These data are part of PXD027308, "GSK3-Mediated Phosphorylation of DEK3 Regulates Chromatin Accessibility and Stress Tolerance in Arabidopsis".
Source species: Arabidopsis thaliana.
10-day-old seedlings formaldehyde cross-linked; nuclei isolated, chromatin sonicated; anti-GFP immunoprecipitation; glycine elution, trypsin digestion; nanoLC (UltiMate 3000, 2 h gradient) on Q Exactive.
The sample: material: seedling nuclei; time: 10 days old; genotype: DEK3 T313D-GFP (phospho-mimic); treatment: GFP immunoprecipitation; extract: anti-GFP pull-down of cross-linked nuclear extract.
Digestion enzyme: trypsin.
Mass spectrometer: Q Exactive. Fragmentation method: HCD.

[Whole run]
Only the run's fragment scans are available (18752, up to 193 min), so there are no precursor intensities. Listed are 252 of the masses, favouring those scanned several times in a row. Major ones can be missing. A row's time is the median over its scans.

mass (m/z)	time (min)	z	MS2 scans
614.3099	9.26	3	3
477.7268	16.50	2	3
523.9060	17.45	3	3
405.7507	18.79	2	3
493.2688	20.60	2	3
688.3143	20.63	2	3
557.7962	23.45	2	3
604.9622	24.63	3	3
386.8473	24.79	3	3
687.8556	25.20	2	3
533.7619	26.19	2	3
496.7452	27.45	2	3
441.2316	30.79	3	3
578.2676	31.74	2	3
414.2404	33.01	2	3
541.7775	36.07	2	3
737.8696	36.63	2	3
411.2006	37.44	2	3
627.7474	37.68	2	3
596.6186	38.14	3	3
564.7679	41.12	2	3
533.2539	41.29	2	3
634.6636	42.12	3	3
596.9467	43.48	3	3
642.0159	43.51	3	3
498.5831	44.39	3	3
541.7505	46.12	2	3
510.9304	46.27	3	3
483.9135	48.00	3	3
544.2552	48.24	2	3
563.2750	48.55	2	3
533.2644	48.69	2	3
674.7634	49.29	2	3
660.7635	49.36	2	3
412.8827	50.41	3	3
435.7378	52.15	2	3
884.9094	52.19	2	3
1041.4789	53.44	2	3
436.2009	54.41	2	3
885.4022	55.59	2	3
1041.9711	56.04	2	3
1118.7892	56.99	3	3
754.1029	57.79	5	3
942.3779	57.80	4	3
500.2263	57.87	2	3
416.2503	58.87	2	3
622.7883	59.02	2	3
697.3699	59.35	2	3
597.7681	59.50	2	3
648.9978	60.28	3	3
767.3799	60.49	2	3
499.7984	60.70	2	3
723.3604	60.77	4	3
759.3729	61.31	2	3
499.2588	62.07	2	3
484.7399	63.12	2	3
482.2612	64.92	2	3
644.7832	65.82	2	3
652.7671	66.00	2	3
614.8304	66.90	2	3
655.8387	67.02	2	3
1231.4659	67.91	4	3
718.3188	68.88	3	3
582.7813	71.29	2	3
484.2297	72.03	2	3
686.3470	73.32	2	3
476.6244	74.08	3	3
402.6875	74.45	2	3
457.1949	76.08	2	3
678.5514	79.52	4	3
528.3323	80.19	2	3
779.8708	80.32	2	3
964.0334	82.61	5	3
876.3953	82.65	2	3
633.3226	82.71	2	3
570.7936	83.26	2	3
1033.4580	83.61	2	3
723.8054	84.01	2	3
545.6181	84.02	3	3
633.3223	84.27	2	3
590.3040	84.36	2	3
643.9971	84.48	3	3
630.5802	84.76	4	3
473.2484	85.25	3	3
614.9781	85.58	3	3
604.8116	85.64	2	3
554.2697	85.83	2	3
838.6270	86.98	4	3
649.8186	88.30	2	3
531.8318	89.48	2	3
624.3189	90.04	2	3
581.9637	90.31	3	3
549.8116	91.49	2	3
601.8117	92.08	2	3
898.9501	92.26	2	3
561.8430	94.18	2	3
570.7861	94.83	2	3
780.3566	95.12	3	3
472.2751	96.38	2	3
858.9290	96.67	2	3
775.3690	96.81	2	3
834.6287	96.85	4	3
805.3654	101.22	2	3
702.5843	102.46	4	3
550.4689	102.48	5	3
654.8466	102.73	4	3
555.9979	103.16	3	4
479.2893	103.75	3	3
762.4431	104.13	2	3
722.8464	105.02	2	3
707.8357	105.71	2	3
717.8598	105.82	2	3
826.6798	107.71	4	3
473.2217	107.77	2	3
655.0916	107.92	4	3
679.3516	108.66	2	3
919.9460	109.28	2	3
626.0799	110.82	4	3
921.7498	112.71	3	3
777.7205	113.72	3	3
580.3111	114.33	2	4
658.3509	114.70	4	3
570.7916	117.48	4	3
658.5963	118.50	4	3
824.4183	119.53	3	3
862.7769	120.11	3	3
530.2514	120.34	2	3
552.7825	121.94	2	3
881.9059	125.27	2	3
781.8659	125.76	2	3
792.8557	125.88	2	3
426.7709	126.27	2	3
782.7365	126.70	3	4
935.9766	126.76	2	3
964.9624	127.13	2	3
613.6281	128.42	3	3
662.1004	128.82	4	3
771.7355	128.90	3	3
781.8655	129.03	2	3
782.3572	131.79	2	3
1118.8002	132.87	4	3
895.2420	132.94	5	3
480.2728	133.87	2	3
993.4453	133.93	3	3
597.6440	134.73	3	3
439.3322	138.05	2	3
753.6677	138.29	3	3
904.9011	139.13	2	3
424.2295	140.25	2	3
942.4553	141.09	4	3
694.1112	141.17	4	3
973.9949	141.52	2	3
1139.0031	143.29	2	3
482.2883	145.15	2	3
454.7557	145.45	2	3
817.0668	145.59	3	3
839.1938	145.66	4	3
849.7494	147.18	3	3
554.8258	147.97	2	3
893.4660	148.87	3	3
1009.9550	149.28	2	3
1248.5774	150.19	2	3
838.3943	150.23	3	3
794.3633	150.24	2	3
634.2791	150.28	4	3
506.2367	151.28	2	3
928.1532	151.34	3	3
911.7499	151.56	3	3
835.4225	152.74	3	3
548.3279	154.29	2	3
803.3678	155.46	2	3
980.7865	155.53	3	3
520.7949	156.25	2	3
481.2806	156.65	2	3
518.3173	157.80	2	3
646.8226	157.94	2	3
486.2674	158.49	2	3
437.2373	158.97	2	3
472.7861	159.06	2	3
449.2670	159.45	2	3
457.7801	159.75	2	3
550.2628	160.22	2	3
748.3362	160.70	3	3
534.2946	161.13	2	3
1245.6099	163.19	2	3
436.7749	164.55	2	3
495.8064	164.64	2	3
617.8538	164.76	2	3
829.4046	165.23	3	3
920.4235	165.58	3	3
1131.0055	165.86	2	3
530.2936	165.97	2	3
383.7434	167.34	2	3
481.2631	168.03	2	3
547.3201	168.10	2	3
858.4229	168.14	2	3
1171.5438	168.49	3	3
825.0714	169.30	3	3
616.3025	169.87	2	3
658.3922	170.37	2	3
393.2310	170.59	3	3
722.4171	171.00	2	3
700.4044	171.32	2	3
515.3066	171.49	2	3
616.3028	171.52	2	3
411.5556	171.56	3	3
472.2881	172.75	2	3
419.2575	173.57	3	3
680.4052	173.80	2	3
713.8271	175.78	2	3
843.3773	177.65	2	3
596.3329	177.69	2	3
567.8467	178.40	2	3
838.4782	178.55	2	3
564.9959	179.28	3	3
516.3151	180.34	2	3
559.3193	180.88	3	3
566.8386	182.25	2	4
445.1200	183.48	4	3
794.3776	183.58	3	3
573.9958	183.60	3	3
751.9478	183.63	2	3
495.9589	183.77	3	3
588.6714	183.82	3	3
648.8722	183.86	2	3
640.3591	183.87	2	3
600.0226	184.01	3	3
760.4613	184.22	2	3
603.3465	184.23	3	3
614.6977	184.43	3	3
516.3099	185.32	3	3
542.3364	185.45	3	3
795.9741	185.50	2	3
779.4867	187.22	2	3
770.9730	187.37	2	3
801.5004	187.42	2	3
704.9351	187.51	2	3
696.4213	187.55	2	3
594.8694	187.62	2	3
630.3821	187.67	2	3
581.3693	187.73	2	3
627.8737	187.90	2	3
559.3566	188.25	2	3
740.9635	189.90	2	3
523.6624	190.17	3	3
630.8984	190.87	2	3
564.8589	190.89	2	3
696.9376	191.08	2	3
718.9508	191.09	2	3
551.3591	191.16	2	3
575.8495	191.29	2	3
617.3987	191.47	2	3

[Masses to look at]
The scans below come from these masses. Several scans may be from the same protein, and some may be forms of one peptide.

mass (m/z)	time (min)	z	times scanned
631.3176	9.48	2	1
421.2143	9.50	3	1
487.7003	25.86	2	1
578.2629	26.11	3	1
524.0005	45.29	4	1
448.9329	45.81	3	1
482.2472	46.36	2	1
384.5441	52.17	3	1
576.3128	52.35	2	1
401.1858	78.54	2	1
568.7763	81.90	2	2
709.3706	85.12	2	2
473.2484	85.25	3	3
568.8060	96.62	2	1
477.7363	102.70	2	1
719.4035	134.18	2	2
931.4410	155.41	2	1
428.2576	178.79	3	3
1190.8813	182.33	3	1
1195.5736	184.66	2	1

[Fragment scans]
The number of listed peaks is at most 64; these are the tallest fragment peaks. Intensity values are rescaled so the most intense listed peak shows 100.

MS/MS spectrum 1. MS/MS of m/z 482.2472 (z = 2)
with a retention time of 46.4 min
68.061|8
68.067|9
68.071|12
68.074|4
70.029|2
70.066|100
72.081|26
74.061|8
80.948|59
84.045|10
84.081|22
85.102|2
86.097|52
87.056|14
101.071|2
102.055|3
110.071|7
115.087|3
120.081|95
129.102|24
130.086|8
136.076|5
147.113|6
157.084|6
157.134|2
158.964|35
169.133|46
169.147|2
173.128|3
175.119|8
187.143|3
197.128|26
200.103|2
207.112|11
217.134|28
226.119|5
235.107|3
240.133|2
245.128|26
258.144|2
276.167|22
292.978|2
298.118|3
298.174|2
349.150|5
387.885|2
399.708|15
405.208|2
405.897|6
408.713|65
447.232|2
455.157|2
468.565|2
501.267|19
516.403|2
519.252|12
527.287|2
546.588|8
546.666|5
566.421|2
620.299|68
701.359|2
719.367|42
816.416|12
Proposed peptides:
  FPVTNETR (confidence 99%)
From: Putative cytochrome c oxidase subunit 6b-like (At1g32710, Q9LPJ2)
Fragment ions:
68.061|8 ?
68.067|9 ?
68.071|12 ?
68.074|4 ?
70.029|2 ?
70.066|100 P immonium
72.081|26 V immonium
74.061|8 T immonium
80.948|59 ?
84.045|10 E-H2O immonium
84.081|22 ?
85.102|2 ?
86.097|52 ?
87.056|14 N immonium
101.071|2 ?
102.055|3 E immonium
110.071|7 ?
115.087|3 ?
120.081|95 F immonium
129.102|24 ?
130.086|8 ?
136.076|5 ?
147.113|6 ?
157.084|6 ?
157.134|2 ?
158.964|35 ?
169.133|46 int. PV-CO
169.147|2 ?
173.128|3 ?
175.119|8 y1
187.143|3 ?
197.128|26 int. PV
200.103|2 ?
207.112|11 ?
217.134|28 a2
226.119|5 ?
235.107|3 ?
240.133|2 ?
245.128|26 b2
258.144|2 ?
276.167|22 y2
292.978|2 ?
298.118|3 ?
298.174|2 int. PVT
349.150|5 ?
387.885|2 ?
399.708|15 y7-H2O²⁺
405.208|2 y3
405.897|6 ?
408.713|65 y7²⁺
447.232|2 ?
455.157|2 ?
468.565|2 ?
501.267|19 ?
516.403|2 ?
519.252|12 y4
527.287|2 ?
546.588|8 ?
546.666|5 ?
566.421|2 ?
620.299|68 y5
701.359|2 y6-H2O
719.367|42 y6
816.416|12 y7

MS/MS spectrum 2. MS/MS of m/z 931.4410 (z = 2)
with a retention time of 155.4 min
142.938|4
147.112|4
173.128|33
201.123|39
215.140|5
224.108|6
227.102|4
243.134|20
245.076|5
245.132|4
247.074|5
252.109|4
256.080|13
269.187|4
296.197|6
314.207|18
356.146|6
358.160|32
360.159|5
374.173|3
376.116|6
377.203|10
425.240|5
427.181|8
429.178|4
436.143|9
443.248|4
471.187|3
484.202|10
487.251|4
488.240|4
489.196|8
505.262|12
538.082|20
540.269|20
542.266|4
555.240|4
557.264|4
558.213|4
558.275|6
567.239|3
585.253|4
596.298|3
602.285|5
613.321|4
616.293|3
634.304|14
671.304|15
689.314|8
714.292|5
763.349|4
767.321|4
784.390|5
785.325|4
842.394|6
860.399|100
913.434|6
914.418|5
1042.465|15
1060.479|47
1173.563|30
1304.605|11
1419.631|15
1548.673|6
Proposed peptides:
  SILEDMLEAPEEQTEK (confidence 99%)
From: 17.7 kDa class II heat shock protein (HSP17.7, O81822)
Fragment ions:
142.938|4 ?
147.112|4 y1
173.128|33 a2
201.123|39 b2
215.140|5 int. LE-CO
224.108|6 ?
227.102|4 int. PE
243.134|20 int. LE
245.076|5 int. ED
245.132|4 int. ML
247.074|5 int. DM
252.109|4 ?
256.080|13 ?
269.187|4 ?
296.197|6 b3-H2O
314.207|18 b3
356.146|6 int. PEE
358.160|32 int. LED
360.159|5 int. DML
374.173|3 int. MLE
376.116|6 int. EDM
377.203|10 y3
425.240|5 b4-H2O
427.181|8 int. EAPE
429.178|4 ?
436.143|9 ?
443.248|4 b4
471.187|3 ?
484.202|10 int. PEEQ
487.251|4 y4-H2O
488.240|4 y4-NH3
489.196|8 ?
505.262|12 y4
538.082|20 ?
540.269|20 b5-H2O
542.266|4 ?
555.240|4 ?
557.264|4 ?
558.213|4 ?
558.275|6 b5
567.239|3 ?
585.253|4 int. PEEQT
596.298|3 ?
602.285|5 ?
613.321|4 ?
616.293|3 y5-H2O
634.304|14 y5
671.304|15 b6-H2O
689.314|8 b6
714.292|5 int. PEEQTE
763.349|4 y6
767.321|4 ?
784.390|5 b7-H2O
785.325|4 ?
842.394|6 y7-H2O
860.399|100 y7
913.434|6 b8-H2O
914.418|5 y8-NH3
1042.465|15 y9-H2O
1060.479|47 y9
1173.563|30 y10
1304.605|11 y11
1419.631|15 y12
1548.673|6 y13

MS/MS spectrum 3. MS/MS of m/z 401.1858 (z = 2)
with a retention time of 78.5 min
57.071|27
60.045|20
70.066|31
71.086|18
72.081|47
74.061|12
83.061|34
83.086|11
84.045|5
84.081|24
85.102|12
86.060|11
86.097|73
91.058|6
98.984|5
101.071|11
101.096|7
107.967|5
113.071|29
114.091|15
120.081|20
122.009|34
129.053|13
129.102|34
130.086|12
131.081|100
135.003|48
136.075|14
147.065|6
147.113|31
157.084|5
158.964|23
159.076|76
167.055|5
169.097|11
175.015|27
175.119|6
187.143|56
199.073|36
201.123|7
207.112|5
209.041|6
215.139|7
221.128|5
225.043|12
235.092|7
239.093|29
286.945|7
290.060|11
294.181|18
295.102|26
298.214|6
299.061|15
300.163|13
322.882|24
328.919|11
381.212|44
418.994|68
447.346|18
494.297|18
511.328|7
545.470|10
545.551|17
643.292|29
Proposed peptides:
  ASC[+45.9877]ISFK (confidence 90%)
From: UDP-arabinopyranose mutase 2 (RGP2, Q9LFW1) (or a close relative)
Fragment ions:
57.071|27 ?
60.045|20 S immonium
70.066|31 ?
71.086|18 ?
72.081|47 ?
74.061|12 ?
83.061|34 ?
83.086|11 ?
84.045|5 ?
84.081|24 K-NH3 immonium
85.102|12 ?
86.060|11 ?
86.097|73 L/I immonium
91.058|6 ?
98.984|5 ?
101.071|11 ?
101.096|7 ?
107.967|5 ?
113.071|29 ?
114.091|15 ?
120.081|20 F immonium
122.009|34 ?
129.053|13 ?
129.102|34 y1-H2O
130.086|12 y1-NH3
131.081|100 a2
135.003|48 ?
136.075|14 ?
147.065|6 ?
147.113|31 y1
157.084|5 ?
158.964|23 ?
159.076|76 b2
167.055|5 ?
169.097|11 ?
175.015|27 ?
175.119|6 ?
187.143|56 ?
199.073|36 ?
201.123|7 ?
207.112|5 ?
209.041|6 ?
215.139|7 ?
221.128|5 ?
225.043|12 ?
235.092|7 ?
239.093|29 ?
286.945|7 ?
290.060|11 b3-H2O
294.181|18 y2
295.102|26 ?
298.214|6 ?
299.061|15 ?
300.163|13 ?
322.882|24 ?
328.919|11 ?
381.212|44 y3
418.994|68 ?
447.346|18 ?
494.297|18 y4
511.328|7 ?
545.470|10 ?
545.551|17 ?
643.292|29 y5

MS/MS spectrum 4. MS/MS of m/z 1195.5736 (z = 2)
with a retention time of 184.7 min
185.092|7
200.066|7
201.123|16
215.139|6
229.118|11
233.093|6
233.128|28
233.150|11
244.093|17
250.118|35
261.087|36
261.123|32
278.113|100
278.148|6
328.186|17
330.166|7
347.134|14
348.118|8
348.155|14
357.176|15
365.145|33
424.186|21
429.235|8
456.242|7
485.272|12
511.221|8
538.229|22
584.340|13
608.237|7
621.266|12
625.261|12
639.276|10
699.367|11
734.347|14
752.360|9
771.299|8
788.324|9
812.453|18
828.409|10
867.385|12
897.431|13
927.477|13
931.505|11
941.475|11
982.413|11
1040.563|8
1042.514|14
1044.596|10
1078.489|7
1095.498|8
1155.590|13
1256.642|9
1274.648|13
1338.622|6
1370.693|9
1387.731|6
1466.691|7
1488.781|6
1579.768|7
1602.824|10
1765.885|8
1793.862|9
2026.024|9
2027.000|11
Proposed peptides:
  NYSPYYNTIDDLKDQIVDLT (confidence 99%)
Fragment ions:
185.092|7 int. SP
200.066|7 ?
201.123|16 int. ID-CO
215.139|6 y2-H2O
229.118|11 int. ID
233.093|6 ?
233.128|28 int. PY-CO
233.150|11 y2
244.093|17 int. DQ
250.118|35 a2
261.087|36 b2-NH3
261.123|32 int. PY
278.113|100 b2
278.148|6 ?
328.186|17 int. IVD
330.166|7 y3-H2O
347.134|14 b3-H2O
348.118|8 b3-NH3
348.155|14 int. YSP
357.176|15 int. DQI
365.145|33 b3
424.186|21 int. PYY
429.235|8 y4-H2O
456.242|7 int. DQIV
485.272|12 int. LKDQ
511.221|8 int. YSPY
538.229|22 int. PYYN
584.340|13 ?
608.237|7 b5-NH3
621.266|12 ?
625.261|12 b5
639.276|10 int. PYYNT
699.367|11 ?
734.347|14 ?
752.360|9 int. PYYNTI
771.299|8 b6-NH3
788.324|9 b6
812.453|18 ?
828.409|10 ?
867.385|12 ?
897.431|13 ?
927.477|13 ?
931.505|11 y8
941.475|11 ?
982.413|11 ?
1040.563|8 ?
1042.514|14 ?
1044.596|10 y9
1078.489|7 ?
1095.498|8 ?
1155.590|13 ?
1256.642|9 y11-H2O
1274.648|13 y11
1338.622|6 ?
1370.693|9 y12-NH3
1387.731|6 y12
1466.691|7 ?
1488.781|6 y13
1579.768|7 ?
1602.824|10 y14
1765.885|8 y15
1793.862|9 ?
2026.024|9 ?
2027.000|11 ?

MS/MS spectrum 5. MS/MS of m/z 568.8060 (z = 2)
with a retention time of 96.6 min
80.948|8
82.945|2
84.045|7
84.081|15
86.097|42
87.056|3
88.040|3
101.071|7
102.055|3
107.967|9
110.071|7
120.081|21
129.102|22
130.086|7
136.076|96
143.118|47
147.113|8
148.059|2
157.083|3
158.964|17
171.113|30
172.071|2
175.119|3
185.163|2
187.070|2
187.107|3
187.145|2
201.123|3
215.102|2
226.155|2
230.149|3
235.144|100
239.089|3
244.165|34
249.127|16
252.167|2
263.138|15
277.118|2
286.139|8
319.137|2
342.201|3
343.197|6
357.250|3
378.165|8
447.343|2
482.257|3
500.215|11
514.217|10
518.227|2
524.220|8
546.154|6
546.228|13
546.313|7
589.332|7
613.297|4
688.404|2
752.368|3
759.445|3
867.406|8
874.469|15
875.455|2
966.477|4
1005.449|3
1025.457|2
Proposed peptides:
  YVDAVMTIPK (confidence 99%)
From: UDP-arabinopyranose mutase 2 (RGP2, Q9LFW1) (or a close relative)
Fragment ions:
80.948|8 ?
82.945|2 ?
84.045|7 ?
84.081|15 K-NH3 immonium
86.097|42 L/I immonium
87.056|3 ?
88.040|3 D immonium
101.071|7 ?
102.055|3 ?
107.967|9 ?
110.071|7 ?
120.081|21 ?
129.102|22 y1-H2O
130.086|7 y1-NH3
136.076|96 Y immonium
143.118|47 int. AV-CO
147.113|8 y1
148.059|2 ?
157.083|3 ?
158.964|17 ?
171.113|30 int. AV
172.071|2 ?
175.119|3 ?
185.163|2 ?
187.070|2 int. DA
187.107|3 int. VD-CO
187.145|2 ?
201.123|3 ?
215.102|2 int. VD
226.155|2 y2-H2O
230.149|3 ?
235.144|100 a2
239.089|3 ?
244.165|34 y2
249.127|16 ?
252.167|2 ?
263.138|15 b2
277.118|2 ?
286.139|8 int. VDA
319.137|2 ?
342.201|3 ?
343.197|6 ?
357.250|3 y3
378.165|8 b3
447.343|2 ?
482.257|3 ?
500.215|11 ?
514.217|10 ?
518.227|2 ?
524.220|8 ?
546.154|6 ?
546.228|13 ?
546.313|7 ?
589.332|7 y5
613.297|4 ?
688.404|2 y6
752.368|3 ?
759.445|3 y7
867.406|8 ?
874.469|15 y8
875.455|2 ?
966.477|4 ?
1005.449|3 ?
1025.457|2 ?

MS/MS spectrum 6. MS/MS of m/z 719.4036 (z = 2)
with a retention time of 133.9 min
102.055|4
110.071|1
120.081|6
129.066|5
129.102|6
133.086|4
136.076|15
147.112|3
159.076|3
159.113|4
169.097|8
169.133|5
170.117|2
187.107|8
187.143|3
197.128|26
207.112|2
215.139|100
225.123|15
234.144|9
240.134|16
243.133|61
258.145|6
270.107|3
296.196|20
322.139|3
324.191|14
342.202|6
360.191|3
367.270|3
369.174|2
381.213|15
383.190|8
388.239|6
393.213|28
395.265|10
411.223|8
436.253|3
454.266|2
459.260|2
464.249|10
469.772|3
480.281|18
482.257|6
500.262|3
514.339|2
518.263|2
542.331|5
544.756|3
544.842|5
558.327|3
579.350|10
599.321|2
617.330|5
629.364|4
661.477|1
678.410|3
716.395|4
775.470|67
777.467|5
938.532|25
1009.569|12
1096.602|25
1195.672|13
Proposed peptides:
  EIVSAYPVVVFSK (confidence 99%)
From: Glutaredoxin-C1 (GRXC1, Q8L8T2)
Fragment ions:
102.055|4 a1
110.071|1 ?
120.081|6 F immonium
129.066|5 ?
129.102|6 y1-H2O
133.086|4 ?
136.076|15 Y immonium
147.112|3 y1
159.076|3 int. SA
159.113|4 int. VS-CO
169.097|8 int. VS-H2O
169.133|5 int. PV-CO
170.117|2 ?
187.107|8 int. VS
187.143|3 ?
197.128|26 int. PV
207.112|2 ?
215.139|100 a2
225.123|15 b2-H2O
234.144|9 y2
240.134|16 int. VSA-H2O
243.133|61 b2
258.145|6 int. VSA
270.107|3 ?
296.196|20 int. PVV
322.139|3 int. SAY
324.191|14 b3-H2O
342.202|6 b3
360.191|3 int. YPV
367.270|3 ?
369.174|2 ?
381.213|15 y3
383.190|8 ?
388.239|6 y7²⁺
393.213|28 ?
395.265|10 int. PVVV
411.223|8 b4-H2O
436.253|3 ?
454.266|2 ?
459.260|2 int. YPVV
464.249|10 ?
469.772|3 y8²⁺
480.281|18 y4
482.257|6 b5-H2O
500.262|3 ?
514.339|2 ?
518.263|2 ?
542.331|5 int. PVVVF
544.756|3 ?
544.842|5 ?
558.327|3 ?
579.350|10 y5
599.321|2 ?
617.330|5 ?
629.364|4 int. PVVVFS
661.477|1 ?
678.410|3 y6
716.395|4 ?
775.470|67 y7
777.467|5 ?
938.532|25 y8
1009.569|12 y9
1096.602|25 y10
1195.672|13 y11

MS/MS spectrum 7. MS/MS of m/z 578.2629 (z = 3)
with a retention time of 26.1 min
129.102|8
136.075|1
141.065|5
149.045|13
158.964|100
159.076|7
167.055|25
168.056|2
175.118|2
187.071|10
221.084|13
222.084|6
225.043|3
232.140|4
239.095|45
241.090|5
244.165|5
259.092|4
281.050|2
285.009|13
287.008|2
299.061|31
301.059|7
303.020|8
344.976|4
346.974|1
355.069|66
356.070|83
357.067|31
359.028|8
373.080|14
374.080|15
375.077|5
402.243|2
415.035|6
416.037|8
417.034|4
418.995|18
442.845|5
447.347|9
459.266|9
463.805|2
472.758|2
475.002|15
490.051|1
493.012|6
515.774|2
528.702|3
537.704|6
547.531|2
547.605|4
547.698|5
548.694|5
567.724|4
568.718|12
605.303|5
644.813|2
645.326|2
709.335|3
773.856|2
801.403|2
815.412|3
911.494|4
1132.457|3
Proposed peptides:
  GEEEEESKNNQGGIGR (confidence 90%)
From: Uncharacterized protein (C24_LOCUS7448, A0A5S9WXD5)
Fragment ions:
129.102|8 ?
136.075|1 ?
141.065|5 ?
149.045|13 ?
158.964|100 ?
159.076|7 a2
167.055|25 ?
168.056|2 ?
175.118|2 y1
187.071|10 b2
221.084|13 ?
222.084|6 ?
225.043|3 ?
232.140|4 y2
239.095|45 ?
241.090|5 ?
244.165|5 ?
259.092|4 ?
281.050|2 ?
285.009|13 ?
287.008|2 ?
299.061|31 ?
301.059|7 ?
303.020|8 ?
344.976|4 ?
346.974|1 ?
355.069|66 ?
356.070|83 ?
357.067|31 ?
359.028|8 ?
373.080|14 ?
374.080|15 ?
375.077|5 ?
402.243|2 y4
415.035|6 ?
416.037|8 ?
417.034|4 ?
418.995|18 ?
442.845|5 ?
447.347|9 ?
459.266|9 y5
463.805|2 ?
472.758|2 ?
475.002|15 ?
490.051|1 ?
493.012|6 ?
515.774|2 y10²⁺
528.702|3 ?
537.704|6 ?
547.531|2 ?
547.605|4 ?
547.698|5 ?
548.694|5 ?
567.724|4 ?
568.718|12 ?
605.303|5 ?
644.813|2 y12²⁺
645.326|2 ?
709.335|3 y13²⁺
773.856|2 y14²⁺
801.403|2 ?
815.412|3 y8
911.494|4 ?
1132.457|3 ?

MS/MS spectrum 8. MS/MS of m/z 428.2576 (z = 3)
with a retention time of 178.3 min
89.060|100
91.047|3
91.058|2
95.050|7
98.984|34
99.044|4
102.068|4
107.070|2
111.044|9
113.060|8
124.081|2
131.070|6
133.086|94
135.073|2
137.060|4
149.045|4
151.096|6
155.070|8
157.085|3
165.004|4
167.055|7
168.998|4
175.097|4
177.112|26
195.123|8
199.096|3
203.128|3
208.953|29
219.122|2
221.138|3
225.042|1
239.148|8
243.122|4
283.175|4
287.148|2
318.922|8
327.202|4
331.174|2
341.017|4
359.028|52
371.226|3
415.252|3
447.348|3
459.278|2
Proposed peptides: unidentified

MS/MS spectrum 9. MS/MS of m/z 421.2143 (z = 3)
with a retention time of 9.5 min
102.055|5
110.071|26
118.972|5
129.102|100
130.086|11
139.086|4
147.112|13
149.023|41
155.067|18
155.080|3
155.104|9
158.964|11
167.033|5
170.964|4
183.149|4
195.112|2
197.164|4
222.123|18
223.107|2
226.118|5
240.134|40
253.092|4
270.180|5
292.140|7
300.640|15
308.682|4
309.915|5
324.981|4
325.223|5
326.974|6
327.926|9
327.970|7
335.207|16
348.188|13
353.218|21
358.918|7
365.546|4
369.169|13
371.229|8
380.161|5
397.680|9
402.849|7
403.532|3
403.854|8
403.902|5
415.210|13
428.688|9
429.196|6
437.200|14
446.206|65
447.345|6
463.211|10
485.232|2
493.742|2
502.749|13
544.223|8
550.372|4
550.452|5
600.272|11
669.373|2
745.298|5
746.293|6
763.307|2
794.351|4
Proposed peptides:
  EKLPGHHDSNK (confidence 99%)
From: Dehydrin Xero 1 (XERO1, P25863)
Fragment ions:
102.055|5 a1
110.071|26 H immonium
118.972|5 ?
129.102|100 y1-H2O
130.086|11 y1-NH3
139.086|4 ?
147.112|13 y1
149.023|41 ?
155.067|18 ?
155.080|3 int. PG
155.104|9 ?
158.964|11 ?
167.033|5 ?
170.964|4 ?
183.149|4 ?
195.112|2 ?
197.164|4 ?
222.123|18 ?
223.107|2 y4-H2O²⁺
226.118|5 ?
240.134|40 b2-H2O
253.092|4 int. HD
270.180|5 ?
292.140|7 int. PGH
300.640|15 y5²⁺
308.682|4 ?
309.915|5 ?
324.981|4 ?
325.223|5 ?
326.974|6 ?
327.926|9 ?
327.970|7 ?
335.207|16 ?
348.188|13 y3
353.218|21 b3-H2O
358.918|7 ?
365.546|4 ?
369.169|13 y6²⁺
371.229|8 b3
380.161|5 ?
397.680|9 y7²⁺
402.849|7 ?
403.532|3 ?
403.854|8 ?
403.902|5 ?
415.210|13 p-H2O³⁺
428.688|9 ?
429.196|6 int. PGHH
437.200|14 y8-H2O²⁺
446.206|65 y8²⁺
447.345|6 ?
463.211|10 y4
485.232|2 ?
493.742|2 y9-H2O²⁺
502.749|13 y9²⁺
544.223|8 int. PGHHD
550.372|4 ?
550.452|5 ?
600.272|11 y5
669.373|2 ?
745.298|5 ?
746.293|6 ?
763.307|2 ?
794.351|4 y7

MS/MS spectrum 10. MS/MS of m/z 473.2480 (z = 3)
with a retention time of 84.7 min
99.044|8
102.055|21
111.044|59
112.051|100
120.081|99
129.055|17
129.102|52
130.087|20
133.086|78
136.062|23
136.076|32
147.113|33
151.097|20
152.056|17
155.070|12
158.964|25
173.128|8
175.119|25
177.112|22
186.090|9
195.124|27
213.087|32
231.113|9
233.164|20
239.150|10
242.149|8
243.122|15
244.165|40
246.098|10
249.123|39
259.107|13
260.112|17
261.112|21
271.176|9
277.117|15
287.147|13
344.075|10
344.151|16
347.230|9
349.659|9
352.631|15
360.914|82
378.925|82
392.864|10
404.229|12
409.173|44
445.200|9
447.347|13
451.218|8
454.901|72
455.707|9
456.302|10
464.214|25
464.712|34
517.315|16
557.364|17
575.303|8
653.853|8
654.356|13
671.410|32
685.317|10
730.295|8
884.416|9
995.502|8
Proposed peptides:
  KFQLPDNADLEK (confidence 90%)
From: 17.7 kDa class II heat shock protein (HSP17.7, O81822)
Fragment ions:
99.044|8 ?
102.055|21 E immonium
111.044|59 ?
112.051|100 ?
120.081|99 F immonium
129.055|17 ?
129.102|52 y1-H2O
130.087|20 y1-NH3
133.086|78 ?
136.062|23 ?
136.076|32 ?
147.113|33 y1
151.097|20 ?
152.056|17 ?
155.070|12 ?
158.964|25 ?
173.128|8 ?
175.119|25 ?
177.112|22 ?
186.090|9 ?
195.124|27 y3²⁺
213.087|32 ?
231.113|9 ?
233.164|20 ?
239.150|10 ?
242.149|8 ?
243.122|15 ?
244.165|40 ?
246.098|10 ?
249.123|39 ?
259.107|13 ?
260.112|17 ?
261.112|21 ?
271.176|9 ?
277.117|15 ?
287.147|13 ?
344.075|10 ?
344.151|16 ?
347.230|9 ?
349.659|9 ?
352.631|15 ?
360.914|82 ?
378.925|82 ?
392.864|10 ?
404.229|12 b3
409.173|44 ?
445.200|9 ?
447.347|13 ?
451.218|8 y8²⁺
454.901|72 ?
455.707|9 ?
456.302|10 ?
464.214|25 ?
464.712|34 ?
517.315|16 b4
557.364|17 ?
575.303|8 y5
653.853|8 ?
654.356|13 ?
671.410|32 ?
685.317|10 ?
730.295|8 ?
884.416|9 ?
995.502|8 ?

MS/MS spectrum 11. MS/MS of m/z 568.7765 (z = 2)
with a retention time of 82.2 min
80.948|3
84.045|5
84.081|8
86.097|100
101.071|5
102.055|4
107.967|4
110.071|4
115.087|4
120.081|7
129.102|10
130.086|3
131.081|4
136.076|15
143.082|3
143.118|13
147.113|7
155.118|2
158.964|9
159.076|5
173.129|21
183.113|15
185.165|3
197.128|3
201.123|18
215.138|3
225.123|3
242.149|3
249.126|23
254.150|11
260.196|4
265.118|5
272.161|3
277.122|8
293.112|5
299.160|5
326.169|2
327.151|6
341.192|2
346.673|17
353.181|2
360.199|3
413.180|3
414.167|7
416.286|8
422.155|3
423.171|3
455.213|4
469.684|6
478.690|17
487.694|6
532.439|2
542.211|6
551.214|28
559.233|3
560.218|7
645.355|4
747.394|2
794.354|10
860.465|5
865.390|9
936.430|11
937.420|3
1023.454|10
Proposed peptides:
  ISAAC[+45.9877]NDGVLK (confidence 90%)
From: 17.7 kDa class II heat shock protein (HSP17.7, O81822)
Fragment ions:
80.948|3 ?
84.045|5 ?
84.081|8 K-NH3 immonium
86.097|100 L/I immonium
101.071|5 ?
102.055|4 ?
107.967|4 ?
110.071|4 ?
115.087|4 int. AA-CO
120.081|7 ?
129.102|10 y1-H2O
130.086|3 y1-NH3
131.081|4 int. SA-CO
136.076|15 ?
143.082|3 int. AA
143.118|13 ?
147.113|7 y1
155.118|2 ?
158.964|9 ?
159.076|5 int. SA
173.129|21 a2
183.113|15 b2-H2O
185.165|3 ?
197.128|3 ?
201.123|18 b2
215.138|3 ?
225.123|3 ?
242.149|3 ?
249.126|23 ?
254.150|11 b3-H2O
260.196|4 y2
265.118|5 ?
272.161|3 b3
277.122|8 ?
293.112|5 ?
299.160|5 ?
326.169|2 ?
327.151|6 ?
341.192|2 ?
346.673|17 ?
353.181|2 ?
360.199|3 ?
413.180|3 ?
414.167|7 ?
416.286|8 y4
422.155|3 ?
423.171|3 ?
455.213|4 ?
469.684|6 ?
478.690|17 ?
487.694|6 ?
532.439|2 ?
542.211|6 ?
551.214|28 ?
559.233|3 ?
560.218|7 ?
645.355|4 y6
747.394|2 ?
794.354|10 y7
860.465|5 ?
865.390|9 y8
936.430|11 y9
937.420|3 ?
1023.454|10 y10

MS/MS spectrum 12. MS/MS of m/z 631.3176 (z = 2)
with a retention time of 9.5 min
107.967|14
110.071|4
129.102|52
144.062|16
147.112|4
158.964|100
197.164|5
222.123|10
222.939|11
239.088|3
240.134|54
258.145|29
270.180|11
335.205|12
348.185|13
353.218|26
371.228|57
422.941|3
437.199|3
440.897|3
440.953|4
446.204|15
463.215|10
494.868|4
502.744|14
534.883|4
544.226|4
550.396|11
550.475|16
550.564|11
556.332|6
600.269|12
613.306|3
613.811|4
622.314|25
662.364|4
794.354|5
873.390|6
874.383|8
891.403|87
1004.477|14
The same neutral mass as scan 9, at another charge and at about the same time. Shared peaks include scan 9's b3, y1, y3, y4, y5, y7, y8²⁺ and y9²⁺.
Proposed peptides:
  EKLPGHHDSNK (confidence 99%)
From: Dehydrin Xero 1 (XERO1, P25863)
Fragment ions:
107.967|14 ?
110.071|4 H immonium
129.102|52 y1-H2O
144.062|16 ?
147.112|4 y1
158.964|100 ?
197.164|5 ?
222.123|10 ?
222.939|11 ?
239.088|3 ?
240.134|54 b2-H2O
258.145|29 b2
270.180|11 ?
335.205|12 ?
348.185|13 y3
353.218|26 b3-H2O
371.228|57 b3
422.941|3 ?
437.199|3 y8-H2O²⁺
440.897|3 ?
440.953|4 ?
446.204|15 y8²⁺
463.215|10 y4
494.868|4 ?
502.744|14 y9²⁺
534.883|4 ?
544.226|4 int. PGHHD
550.396|11 ?
550.475|16 ?
550.564|11 ?
556.332|6 ?
600.269|12 y5
613.306|3 ?
613.811|4 ?
622.314|25 p-H2O²⁺
662.364|4 b6
794.354|5 y7
873.390|6 y8-H2O
874.383|8 y8-NH3
891.403|87 y8
1004.477|14 y9

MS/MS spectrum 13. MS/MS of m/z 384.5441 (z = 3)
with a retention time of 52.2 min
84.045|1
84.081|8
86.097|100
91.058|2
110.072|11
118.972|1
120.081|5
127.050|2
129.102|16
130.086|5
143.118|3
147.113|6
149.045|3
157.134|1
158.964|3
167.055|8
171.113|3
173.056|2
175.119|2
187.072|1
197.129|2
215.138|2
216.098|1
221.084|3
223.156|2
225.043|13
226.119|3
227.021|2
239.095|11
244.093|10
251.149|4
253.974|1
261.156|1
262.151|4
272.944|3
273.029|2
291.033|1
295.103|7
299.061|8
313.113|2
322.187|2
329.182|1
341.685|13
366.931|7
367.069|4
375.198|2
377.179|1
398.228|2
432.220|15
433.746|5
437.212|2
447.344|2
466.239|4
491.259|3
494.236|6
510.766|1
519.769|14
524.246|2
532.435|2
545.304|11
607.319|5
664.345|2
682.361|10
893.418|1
Proposed peptides:
  IGDALHIGGGNK (confidence 99%)
From: Dehydrin HIRD11 (HIRD11, Q9SLJ2)
Fragment ions:
84.045|1 ?
84.081|8 K-NH3 immonium
86.097|100 L/I immonium
91.058|2 ?
110.072|11 H immonium
118.972|1 ?
120.081|5 ?
127.050|2 ?
129.102|16 y1-H2O
130.086|5 y1-NH3
143.118|3 a2
147.113|6 y1
149.045|3 ?
157.134|1 ?
158.964|3 ?
167.055|8 ?
171.113|3 b2
173.056|2 int. GD
175.119|2 ?
187.072|1 int. DA
197.129|2 ?
215.138|2 ?
216.098|1 ?
221.084|3 ?
223.156|2 int. LH-CO
225.043|13 ?
226.119|3 ?
227.021|2 ?
239.095|11 ?
244.093|10 int. GDA
251.149|4 int. LH
253.974|1 ?
261.156|1 y2
262.151|4 ?
272.944|3 ?
273.029|2 ?
291.033|1 ?
295.103|7 ?
299.061|8 ?
313.113|2 ?
322.187|2 int. ALH
329.182|1 ?
341.685|13 y7²⁺
366.931|7 ?
367.069|4 ?
375.198|2 y4
377.179|1 ?
398.228|2 y8²⁺
432.220|15 y5
433.746|5 y9²⁺
437.212|2 int. DALH
447.344|2 ?
466.239|4 ?
491.259|3 y10²⁺
494.236|6 ?
510.766|1 y11-H2O²⁺
519.769|14 y11²⁺
524.246|2 ?
532.435|2 ?
545.304|11 y6
607.319|5 b6
664.345|2 ?
682.361|10 y7
893.418|1 ?

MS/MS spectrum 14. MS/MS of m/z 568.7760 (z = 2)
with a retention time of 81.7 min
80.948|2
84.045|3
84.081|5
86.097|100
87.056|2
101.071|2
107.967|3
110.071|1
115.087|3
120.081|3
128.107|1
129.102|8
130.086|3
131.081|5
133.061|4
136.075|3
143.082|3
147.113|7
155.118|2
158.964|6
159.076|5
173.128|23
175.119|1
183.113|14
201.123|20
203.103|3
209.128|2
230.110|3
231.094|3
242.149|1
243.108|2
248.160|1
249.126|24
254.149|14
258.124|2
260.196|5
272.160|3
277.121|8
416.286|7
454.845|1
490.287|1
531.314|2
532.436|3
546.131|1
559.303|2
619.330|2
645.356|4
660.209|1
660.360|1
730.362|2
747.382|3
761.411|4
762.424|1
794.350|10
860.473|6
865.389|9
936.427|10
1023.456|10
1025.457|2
The same precursor as scan 11 and at about the same time. Recurring here: scan 11's y1, y2, y4, y6, y7, y8, y9 and y10.
Proposed peptides:
  ISAAC[+45.9877]NDGVLK (confidence 90%)
From: 17.7 kDa class II heat shock protein (HSP17.7, O81822)
Fragment ions:
80.948|2 ?
84.045|3 ?
84.081|5 K-NH3 immonium
86.097|100 L/I immonium
87.056|2 N immonium
101.071|2 ?
107.967|3 ?
110.071|1 ?
115.087|3 int. AA-CO
120.081|3 ?
128.107|1 ?
129.102|8 y1-H2O
130.086|3 y1-NH3
131.081|5 int. SA-CO
133.061|4 ?
136.075|3 ?
143.082|3 int. AA
147.113|7 y1
155.118|2 ?
158.964|6 ?
159.076|5 int. SA
173.128|23 a2
175.119|1 ?
183.113|14 b2-H2O
201.123|20 b2
203.103|3 ?
209.128|2 ?
230.110|3 ?
231.094|3 ?
242.149|1 ?
243.108|2 ?
248.160|1 ?
249.126|24 ?
254.149|14 b3-H2O
258.124|2 ?
260.196|5 y2
272.160|3 b3
277.121|8 ?
416.286|7 y4
454.845|1 ?
490.287|1 ?
531.314|2 y5
532.436|3 ?
546.131|1 ?
559.303|2 ?
619.330|2 ?
645.356|4 y6
660.209|1 ?
660.360|1 ?
730.362|2 ?
747.382|3 ?
761.411|4 ?
762.424|1 ?
794.350|10 y7
860.473|6 ?
865.389|9 y8
936.427|10 y9
1023.456|10 y10
1025.457|2 ?

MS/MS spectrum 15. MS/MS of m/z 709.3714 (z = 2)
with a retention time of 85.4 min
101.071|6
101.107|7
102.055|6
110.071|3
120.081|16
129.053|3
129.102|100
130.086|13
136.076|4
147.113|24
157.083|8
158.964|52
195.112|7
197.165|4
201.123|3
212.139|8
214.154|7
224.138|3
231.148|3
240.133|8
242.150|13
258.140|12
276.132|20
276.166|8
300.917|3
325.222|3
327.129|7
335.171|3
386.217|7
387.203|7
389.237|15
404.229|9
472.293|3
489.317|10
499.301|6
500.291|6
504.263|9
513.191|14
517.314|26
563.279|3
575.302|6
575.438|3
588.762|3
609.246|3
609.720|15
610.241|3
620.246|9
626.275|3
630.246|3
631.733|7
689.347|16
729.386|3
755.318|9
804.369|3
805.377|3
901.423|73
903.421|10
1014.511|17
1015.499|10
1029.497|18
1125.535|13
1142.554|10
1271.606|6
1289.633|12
Same neutral mass as scan 10, in a different charge state. Shared peaks include that scan's b3, b4, y1 and y5.
Proposed peptides:
  KFQLPDNADLEK (confidence 99%)
From: 17.7 kDa class II heat shock protein (HSP17.7, O81822)
Fragment ions:
101.071|6 Q immonium
101.107|7 a1
102.055|6 E immonium
110.071|3 ?
120.081|16 F immonium
129.053|3 ?
129.102|100 y1-H2O
130.086|13 y1-NH3
136.076|4 ?
147.113|24 y1
157.083|8 ?
158.964|52 ?
195.112|7 ?
197.165|4 ?
201.123|3 ?
212.139|8 ?
214.154|7 int. QL-CO
224.138|3 ?
231.148|3 ?
240.133|8 ?
242.150|13 int. QL
258.140|12 y2-H2O
276.132|20 int. FQ
276.166|8 b2
300.917|3 ?
325.222|3 ?
327.129|7 int. PDN
335.171|3 ?
386.217|7 b3-H2O
387.203|7 b3-NH3
389.237|15 y3
404.229|9 b3
472.293|3 ?
489.317|10 a4
499.301|6 b4-H2O
500.291|6 b4-NH3
504.263|9 y4
513.191|14 int. PDNAD
517.314|26 b4
563.279|3 b10-NH3²⁺
575.302|6 y5
575.438|3 ?
588.762|3 ?
609.246|3 ?
609.720|15 ?
610.241|3 ?
620.246|9 ?
626.275|3 int. PDNADL
630.246|3 ?
631.733|7 ?
689.347|16 y6
729.386|3 b6
755.318|9 ?
804.369|3 y7
805.377|3 y7+i
901.423|73 y8
903.421|10 ?
1014.511|17 y9
1015.499|10 ?
1029.497|18 b9
1125.535|13 y10-NH3
1142.554|10 y10
1271.606|6 b11
1289.633|12 y11

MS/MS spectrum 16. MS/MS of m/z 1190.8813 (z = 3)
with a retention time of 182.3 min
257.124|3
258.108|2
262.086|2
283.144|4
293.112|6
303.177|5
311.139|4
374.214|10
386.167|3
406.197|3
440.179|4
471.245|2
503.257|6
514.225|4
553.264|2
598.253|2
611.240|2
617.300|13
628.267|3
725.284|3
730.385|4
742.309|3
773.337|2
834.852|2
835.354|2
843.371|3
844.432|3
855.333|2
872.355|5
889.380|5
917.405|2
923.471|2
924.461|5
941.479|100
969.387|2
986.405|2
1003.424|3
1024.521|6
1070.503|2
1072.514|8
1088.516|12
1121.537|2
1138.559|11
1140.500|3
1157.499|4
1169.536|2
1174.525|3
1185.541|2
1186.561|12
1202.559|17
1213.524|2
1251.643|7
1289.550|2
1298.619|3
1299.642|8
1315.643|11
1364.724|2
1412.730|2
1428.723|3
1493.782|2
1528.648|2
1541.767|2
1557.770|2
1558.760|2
Proposed peptides: not identified

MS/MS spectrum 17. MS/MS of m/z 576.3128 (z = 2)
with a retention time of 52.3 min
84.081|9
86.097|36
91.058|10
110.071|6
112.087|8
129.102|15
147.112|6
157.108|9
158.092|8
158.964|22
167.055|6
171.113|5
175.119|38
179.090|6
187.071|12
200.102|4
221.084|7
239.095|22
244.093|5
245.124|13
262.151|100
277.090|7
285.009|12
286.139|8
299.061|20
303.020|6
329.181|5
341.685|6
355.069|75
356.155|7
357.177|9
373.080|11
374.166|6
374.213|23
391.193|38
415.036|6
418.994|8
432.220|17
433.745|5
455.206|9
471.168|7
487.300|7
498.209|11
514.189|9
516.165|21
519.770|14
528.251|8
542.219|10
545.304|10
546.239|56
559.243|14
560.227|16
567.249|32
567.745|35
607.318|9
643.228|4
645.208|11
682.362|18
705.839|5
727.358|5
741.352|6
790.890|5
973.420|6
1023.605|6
The same neutral mass as scan 13, at another charge and at about the same time. Recurring here: scan 13's b6, y1, y5, y6, y7, y7²⁺, y9²⁺ and y11²⁺.
Proposed peptides:
  IGDALHIGGGNK (confidence 99%)
From: Dehydrin HIRD11 (HIRD11, Q9SLJ2)
Fragment ions:
84.081|9 K-NH3 immonium
86.097|36 L/I immonium
91.058|10 ?
110.071|6 H immonium
112.087|8 ?
129.102|15 y1-H2O
147.112|6 y1
157.108|9 ?
158.092|8 ?
158.964|22 ?
167.055|6 ?
171.113|5 b2
175.119|38 ?
179.090|6 ?
187.071|12 ?
200.102|4 ?
221.084|7 ?
239.095|22 ?
244.093|5 ?
245.124|13 ?
262.151|100 ?
277.090|7 ?
285.009|12 ?
286.139|8 b3
299.061|20 ?
303.020|6 ?
329.181|5 a4
341.685|6 y7²⁺
355.069|75 ?
356.155|7 ?
357.177|9 b4
373.080|11 ?
374.166|6 ?
374.213|23 ?
391.193|38 ?
415.036|6 ?
418.994|8 ?
432.220|17 y5
433.745|5 y9²⁺
455.206|9 ?
471.168|7 ?
487.300|7 ?
498.209|11 ?
514.189|9 ?
516.165|21 ?
519.770|14 y11²⁺
528.251|8 ?
542.219|10 ?
545.304|10 y6
546.239|56 ?
559.243|14 ?
560.227|16 ?
567.249|32 ?
567.745|35 ?
607.318|9 b6
643.228|4 ?
645.208|11 ?
682.362|18 y7
705.839|5 ?
727.358|5 ?
741.352|6 ?
790.890|5 ?
973.420|6 ?
1023.605|6 ?

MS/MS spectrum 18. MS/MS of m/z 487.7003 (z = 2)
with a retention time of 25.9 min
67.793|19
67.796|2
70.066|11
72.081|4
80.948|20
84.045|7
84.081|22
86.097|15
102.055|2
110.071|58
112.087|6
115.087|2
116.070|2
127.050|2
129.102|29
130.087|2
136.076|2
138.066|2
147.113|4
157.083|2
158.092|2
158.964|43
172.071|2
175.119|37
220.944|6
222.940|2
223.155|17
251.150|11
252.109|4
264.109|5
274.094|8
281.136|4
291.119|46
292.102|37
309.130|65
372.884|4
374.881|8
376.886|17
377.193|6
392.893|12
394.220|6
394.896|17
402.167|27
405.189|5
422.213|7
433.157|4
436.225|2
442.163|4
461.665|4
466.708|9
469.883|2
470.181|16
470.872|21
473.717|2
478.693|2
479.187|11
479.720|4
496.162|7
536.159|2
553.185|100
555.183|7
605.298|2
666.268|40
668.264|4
Proposed peptides:
  GNHIGGC[+45.9877]DR (confidence 90%)
From: Glutaredoxin-C1 (GRXC1, Q8L8T2)
Fragment ions:
67.793|19 ?
67.796|2 ?
70.066|11 ?
72.081|4 ?
80.948|20 ?
84.045|7 ?
84.081|22 ?
86.097|15 L/I immonium
102.055|2 ?
110.071|58 H immonium
112.087|6 R-NH3 immonium
115.087|2 ?
116.070|2 ?
127.050|2 ?
129.102|29 ?
130.087|2 ?
136.076|2 ?
138.066|2 ?
147.113|4 ?
157.083|2 ?
158.092|2 y1-NH3
158.964|43 ?
172.071|2 b2
175.119|37 y1
220.944|6 ?
222.940|2 ?
223.155|17 int. HI-CO
251.150|11 int. HI
252.109|4 int. NH
264.109|5 ?
274.094|8 ?
281.136|4 a3
291.119|46 b3-H2O
292.102|37 b3-NH3
309.130|65 b3
372.884|4 ?
374.881|8 ?
376.886|17 ?
377.193|6 ?
392.893|12 ?
394.220|6 a4
394.896|17 ?
402.167|27 y7²⁺
405.189|5 b4-NH3
422.213|7 b4
433.157|4 ?
436.225|2 ?
442.163|4 ?
461.665|4 ?
466.708|9 ?
469.883|2 ?
470.181|16 ?
470.872|21 ?
473.717|2 ?
478.693|2 p-H2O²⁺
479.187|11 p-NH3²⁺
479.720|4 ?
496.162|7 y4
536.159|2 y5-NH3
553.185|100 y5
555.183|7 ?
605.298|2 ?
666.268|40 y6
668.264|4 ?

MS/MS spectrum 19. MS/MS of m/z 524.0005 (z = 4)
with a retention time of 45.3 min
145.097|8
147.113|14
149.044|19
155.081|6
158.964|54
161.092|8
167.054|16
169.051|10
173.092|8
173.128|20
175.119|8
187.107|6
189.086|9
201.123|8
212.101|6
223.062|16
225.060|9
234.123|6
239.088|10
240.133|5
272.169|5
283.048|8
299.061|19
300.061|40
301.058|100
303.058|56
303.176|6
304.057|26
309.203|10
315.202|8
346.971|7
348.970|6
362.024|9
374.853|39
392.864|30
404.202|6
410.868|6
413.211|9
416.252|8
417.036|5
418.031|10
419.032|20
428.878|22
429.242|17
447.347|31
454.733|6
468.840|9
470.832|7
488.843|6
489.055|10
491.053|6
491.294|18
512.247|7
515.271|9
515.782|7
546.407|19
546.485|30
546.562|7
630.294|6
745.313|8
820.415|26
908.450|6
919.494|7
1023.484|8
Proposed peptides:
  TSSLGSTTTAYDTGTVHHEK (confidence 90%)
From: Dehydrin Xero 1 (XERO1, P25863)
Fragment ions:
145.097|8 ?
147.113|14 y1
149.044|19 ?
155.081|6 ?
158.964|54 ?
161.092|8 a2
167.054|16 ?
169.051|10 ?
173.092|8 ?
173.128|20 ?
175.119|8 ?
187.107|6 ?
189.086|9 b2
201.123|8 ?
212.101|6 ?
223.062|16 ?
225.060|9 ?
234.123|6 ?
239.088|10 ?
240.133|5 ?
272.169|5 ?
283.048|8 ?
299.061|19 ?
300.061|40 ?
301.058|100 ?
303.058|56 ?
303.176|6 ?
304.057|26 ?
309.203|10 ?
315.202|8 ?
346.971|7 ?
348.970|6 ?
362.024|9 ?
374.853|39 ?
392.864|30 ?
404.202|6 y7²⁺
410.868|6 ?
413.211|9 y3
416.252|8 ?
417.036|5 ?
418.031|10 ?
419.032|20 ?
428.878|22 ?
429.242|17 ?
447.347|31 ?
454.733|6 y8²⁺
468.840|9 ?
470.832|7 ?
488.843|6 ?
489.055|10 ?
491.053|6 ?
491.294|18 ?
512.247|7 y9²⁺
515.271|9 ?
515.782|7 ?
546.407|19 ?
546.485|30 ?
546.562|7 ?
630.294|6 ?
745.313|8 ?
820.415|26 ?
908.450|6 y8
919.494|7 ?
1023.484|8 y9

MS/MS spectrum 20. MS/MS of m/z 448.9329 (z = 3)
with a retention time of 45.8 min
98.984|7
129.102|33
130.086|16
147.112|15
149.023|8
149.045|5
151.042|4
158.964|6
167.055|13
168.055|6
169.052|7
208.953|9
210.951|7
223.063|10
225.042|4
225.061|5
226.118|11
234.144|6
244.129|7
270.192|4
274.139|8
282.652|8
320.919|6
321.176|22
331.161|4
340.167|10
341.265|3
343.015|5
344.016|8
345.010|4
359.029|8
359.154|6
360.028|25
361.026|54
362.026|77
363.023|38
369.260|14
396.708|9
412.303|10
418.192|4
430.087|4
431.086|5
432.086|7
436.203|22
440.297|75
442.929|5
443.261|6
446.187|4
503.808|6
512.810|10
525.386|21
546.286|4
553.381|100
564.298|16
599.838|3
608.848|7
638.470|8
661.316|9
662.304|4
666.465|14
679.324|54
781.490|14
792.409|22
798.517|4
Proposed peptides: no reliable match

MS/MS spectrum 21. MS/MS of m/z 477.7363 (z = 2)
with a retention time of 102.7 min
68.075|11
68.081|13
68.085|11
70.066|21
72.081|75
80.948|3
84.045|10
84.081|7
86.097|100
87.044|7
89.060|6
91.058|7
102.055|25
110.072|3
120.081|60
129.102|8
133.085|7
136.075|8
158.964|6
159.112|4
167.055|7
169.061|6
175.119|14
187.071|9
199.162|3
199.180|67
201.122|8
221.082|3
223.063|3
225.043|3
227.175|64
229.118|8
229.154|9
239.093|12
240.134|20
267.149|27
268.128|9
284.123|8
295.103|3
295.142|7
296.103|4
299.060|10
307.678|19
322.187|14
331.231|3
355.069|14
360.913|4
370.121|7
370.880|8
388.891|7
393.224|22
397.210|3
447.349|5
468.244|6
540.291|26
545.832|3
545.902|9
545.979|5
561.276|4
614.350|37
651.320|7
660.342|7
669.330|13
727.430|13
Proposed peptides:
  EGVEFAFR (confidence 99%)
From: Sister-chromatid cohesion protein 3 (SCC3, O82265)
Fragment ions:
68.075|11 ?
68.081|13 ?
68.085|11 ?
70.066|21 ?
72.081|75 V immonium
80.948|3 ?
84.045|10 E-H2O immonium
84.081|7 ?
86.097|100 ?
87.044|7 ?
89.060|6 ?
91.058|7 ?
102.055|25 a1
110.072|3 ?
120.081|60 F immonium
129.102|8 ?
133.085|7 ?
136.075|8 ?
158.964|6 ?
159.112|4 ?
167.055|7 ?
169.061|6 b2-H2O
175.119|14 y1
187.071|9 b2
199.162|3 ?
199.180|67 ?
201.122|8 ?
221.082|3 ?
223.063|3 ?
225.043|3 ?
227.175|64 ?
229.118|8 ?
229.154|9 ?
239.093|12 ?
240.134|20 ?
267.149|27 ?
268.128|9 b3-H2O
284.123|8 ?
295.103|3 ?
295.142|7 ?
296.103|4 ?
299.060|10 ?
307.678|19 ?
322.187|14 y2
331.231|3 ?
355.069|14 ?
360.913|4 ?
370.121|7 ?
370.880|8 ?
388.891|7 ?
393.224|22 y3
397.210|3 ?
447.349|5 ?
468.244|6 ?
540.291|26 y4
545.832|3 ?
545.902|9 ?
545.979|5 ?
561.276|4 ?
614.350|37 ?
651.320|7 y5-H2O
660.342|7 ?
669.330|13 y5
727.430|13 ?

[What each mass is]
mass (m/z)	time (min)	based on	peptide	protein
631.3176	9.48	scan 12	EKLPGHHDSNK	XERO1
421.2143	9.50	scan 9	EKLPGHHDSNK	XERO1
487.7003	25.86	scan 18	GNHIGGC[+45.9877]DR	GRXC1
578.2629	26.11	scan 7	GEEEEESKNNQGGIGR	Uncharacterized protein (A0A5S9WXD5)
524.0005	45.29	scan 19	TSSLGSTTTAYDTGTVHHEK	XERO1
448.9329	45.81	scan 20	unlabelled	-
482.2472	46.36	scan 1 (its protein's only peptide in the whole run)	FPVTNETR	At1g32710 (rests on one peptide)
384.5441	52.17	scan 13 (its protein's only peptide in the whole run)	IGDALHIGGGNK	HIRD11 (rests on one peptide)
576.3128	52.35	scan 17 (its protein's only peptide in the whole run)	IGDALHIGGGNK	HIRD11 (rests on one peptide)
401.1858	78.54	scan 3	ASC[+45.9877]ISFK	RGP2 (or a close relative)
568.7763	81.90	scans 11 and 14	ISAAC[+45.9877]NDGVLK	HSP17.7
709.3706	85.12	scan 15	KFQLPDNADLEK	HSP17.7
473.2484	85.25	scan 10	KFQLPDNADLEK	HSP17.7
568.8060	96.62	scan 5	YVDAVMTIPK	RGP2 (or a close relative)
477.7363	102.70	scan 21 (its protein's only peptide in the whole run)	EGVEFAFR	SCC3 (rests on one peptide)
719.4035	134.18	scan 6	EIVSAYPVVVFSK	GRXC1
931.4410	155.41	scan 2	SILEDMLEAPEEQTEK	HSP17.7
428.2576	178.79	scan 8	unlabelled	-
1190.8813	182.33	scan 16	unlabelled	-
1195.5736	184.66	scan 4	NYSPYYNTIDDLKDQIVDLT	-

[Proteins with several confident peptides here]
- Scans 2, 10, 11, 14 and 15: 3 peptides of 17.7 kDa class II heat shock protein (HSP17.7, O81822). These scans cover residues 12-27 and 112-134 of its 156 residues.
- Scans 3 and 5: 2 peptides of UDP-arabinopyranose mutase 2 (RGP2, Q9LFW1). These scans cover residues 83-89 and 199-208 of its 360 residues. Each could also come from a close relative.
- Scans 6 and 18: 2 peptides of Glutaredoxin-C1 (GRXC1, Q8L8T2). These scans cover residues 24-36 and 90-98 of its 125 residues.
- Scans 9, 12 and 19: 2 peptides of Dehydrin Xero 1 (XERO1, P25863). These scans cover residues 82-112 of its 128 residues.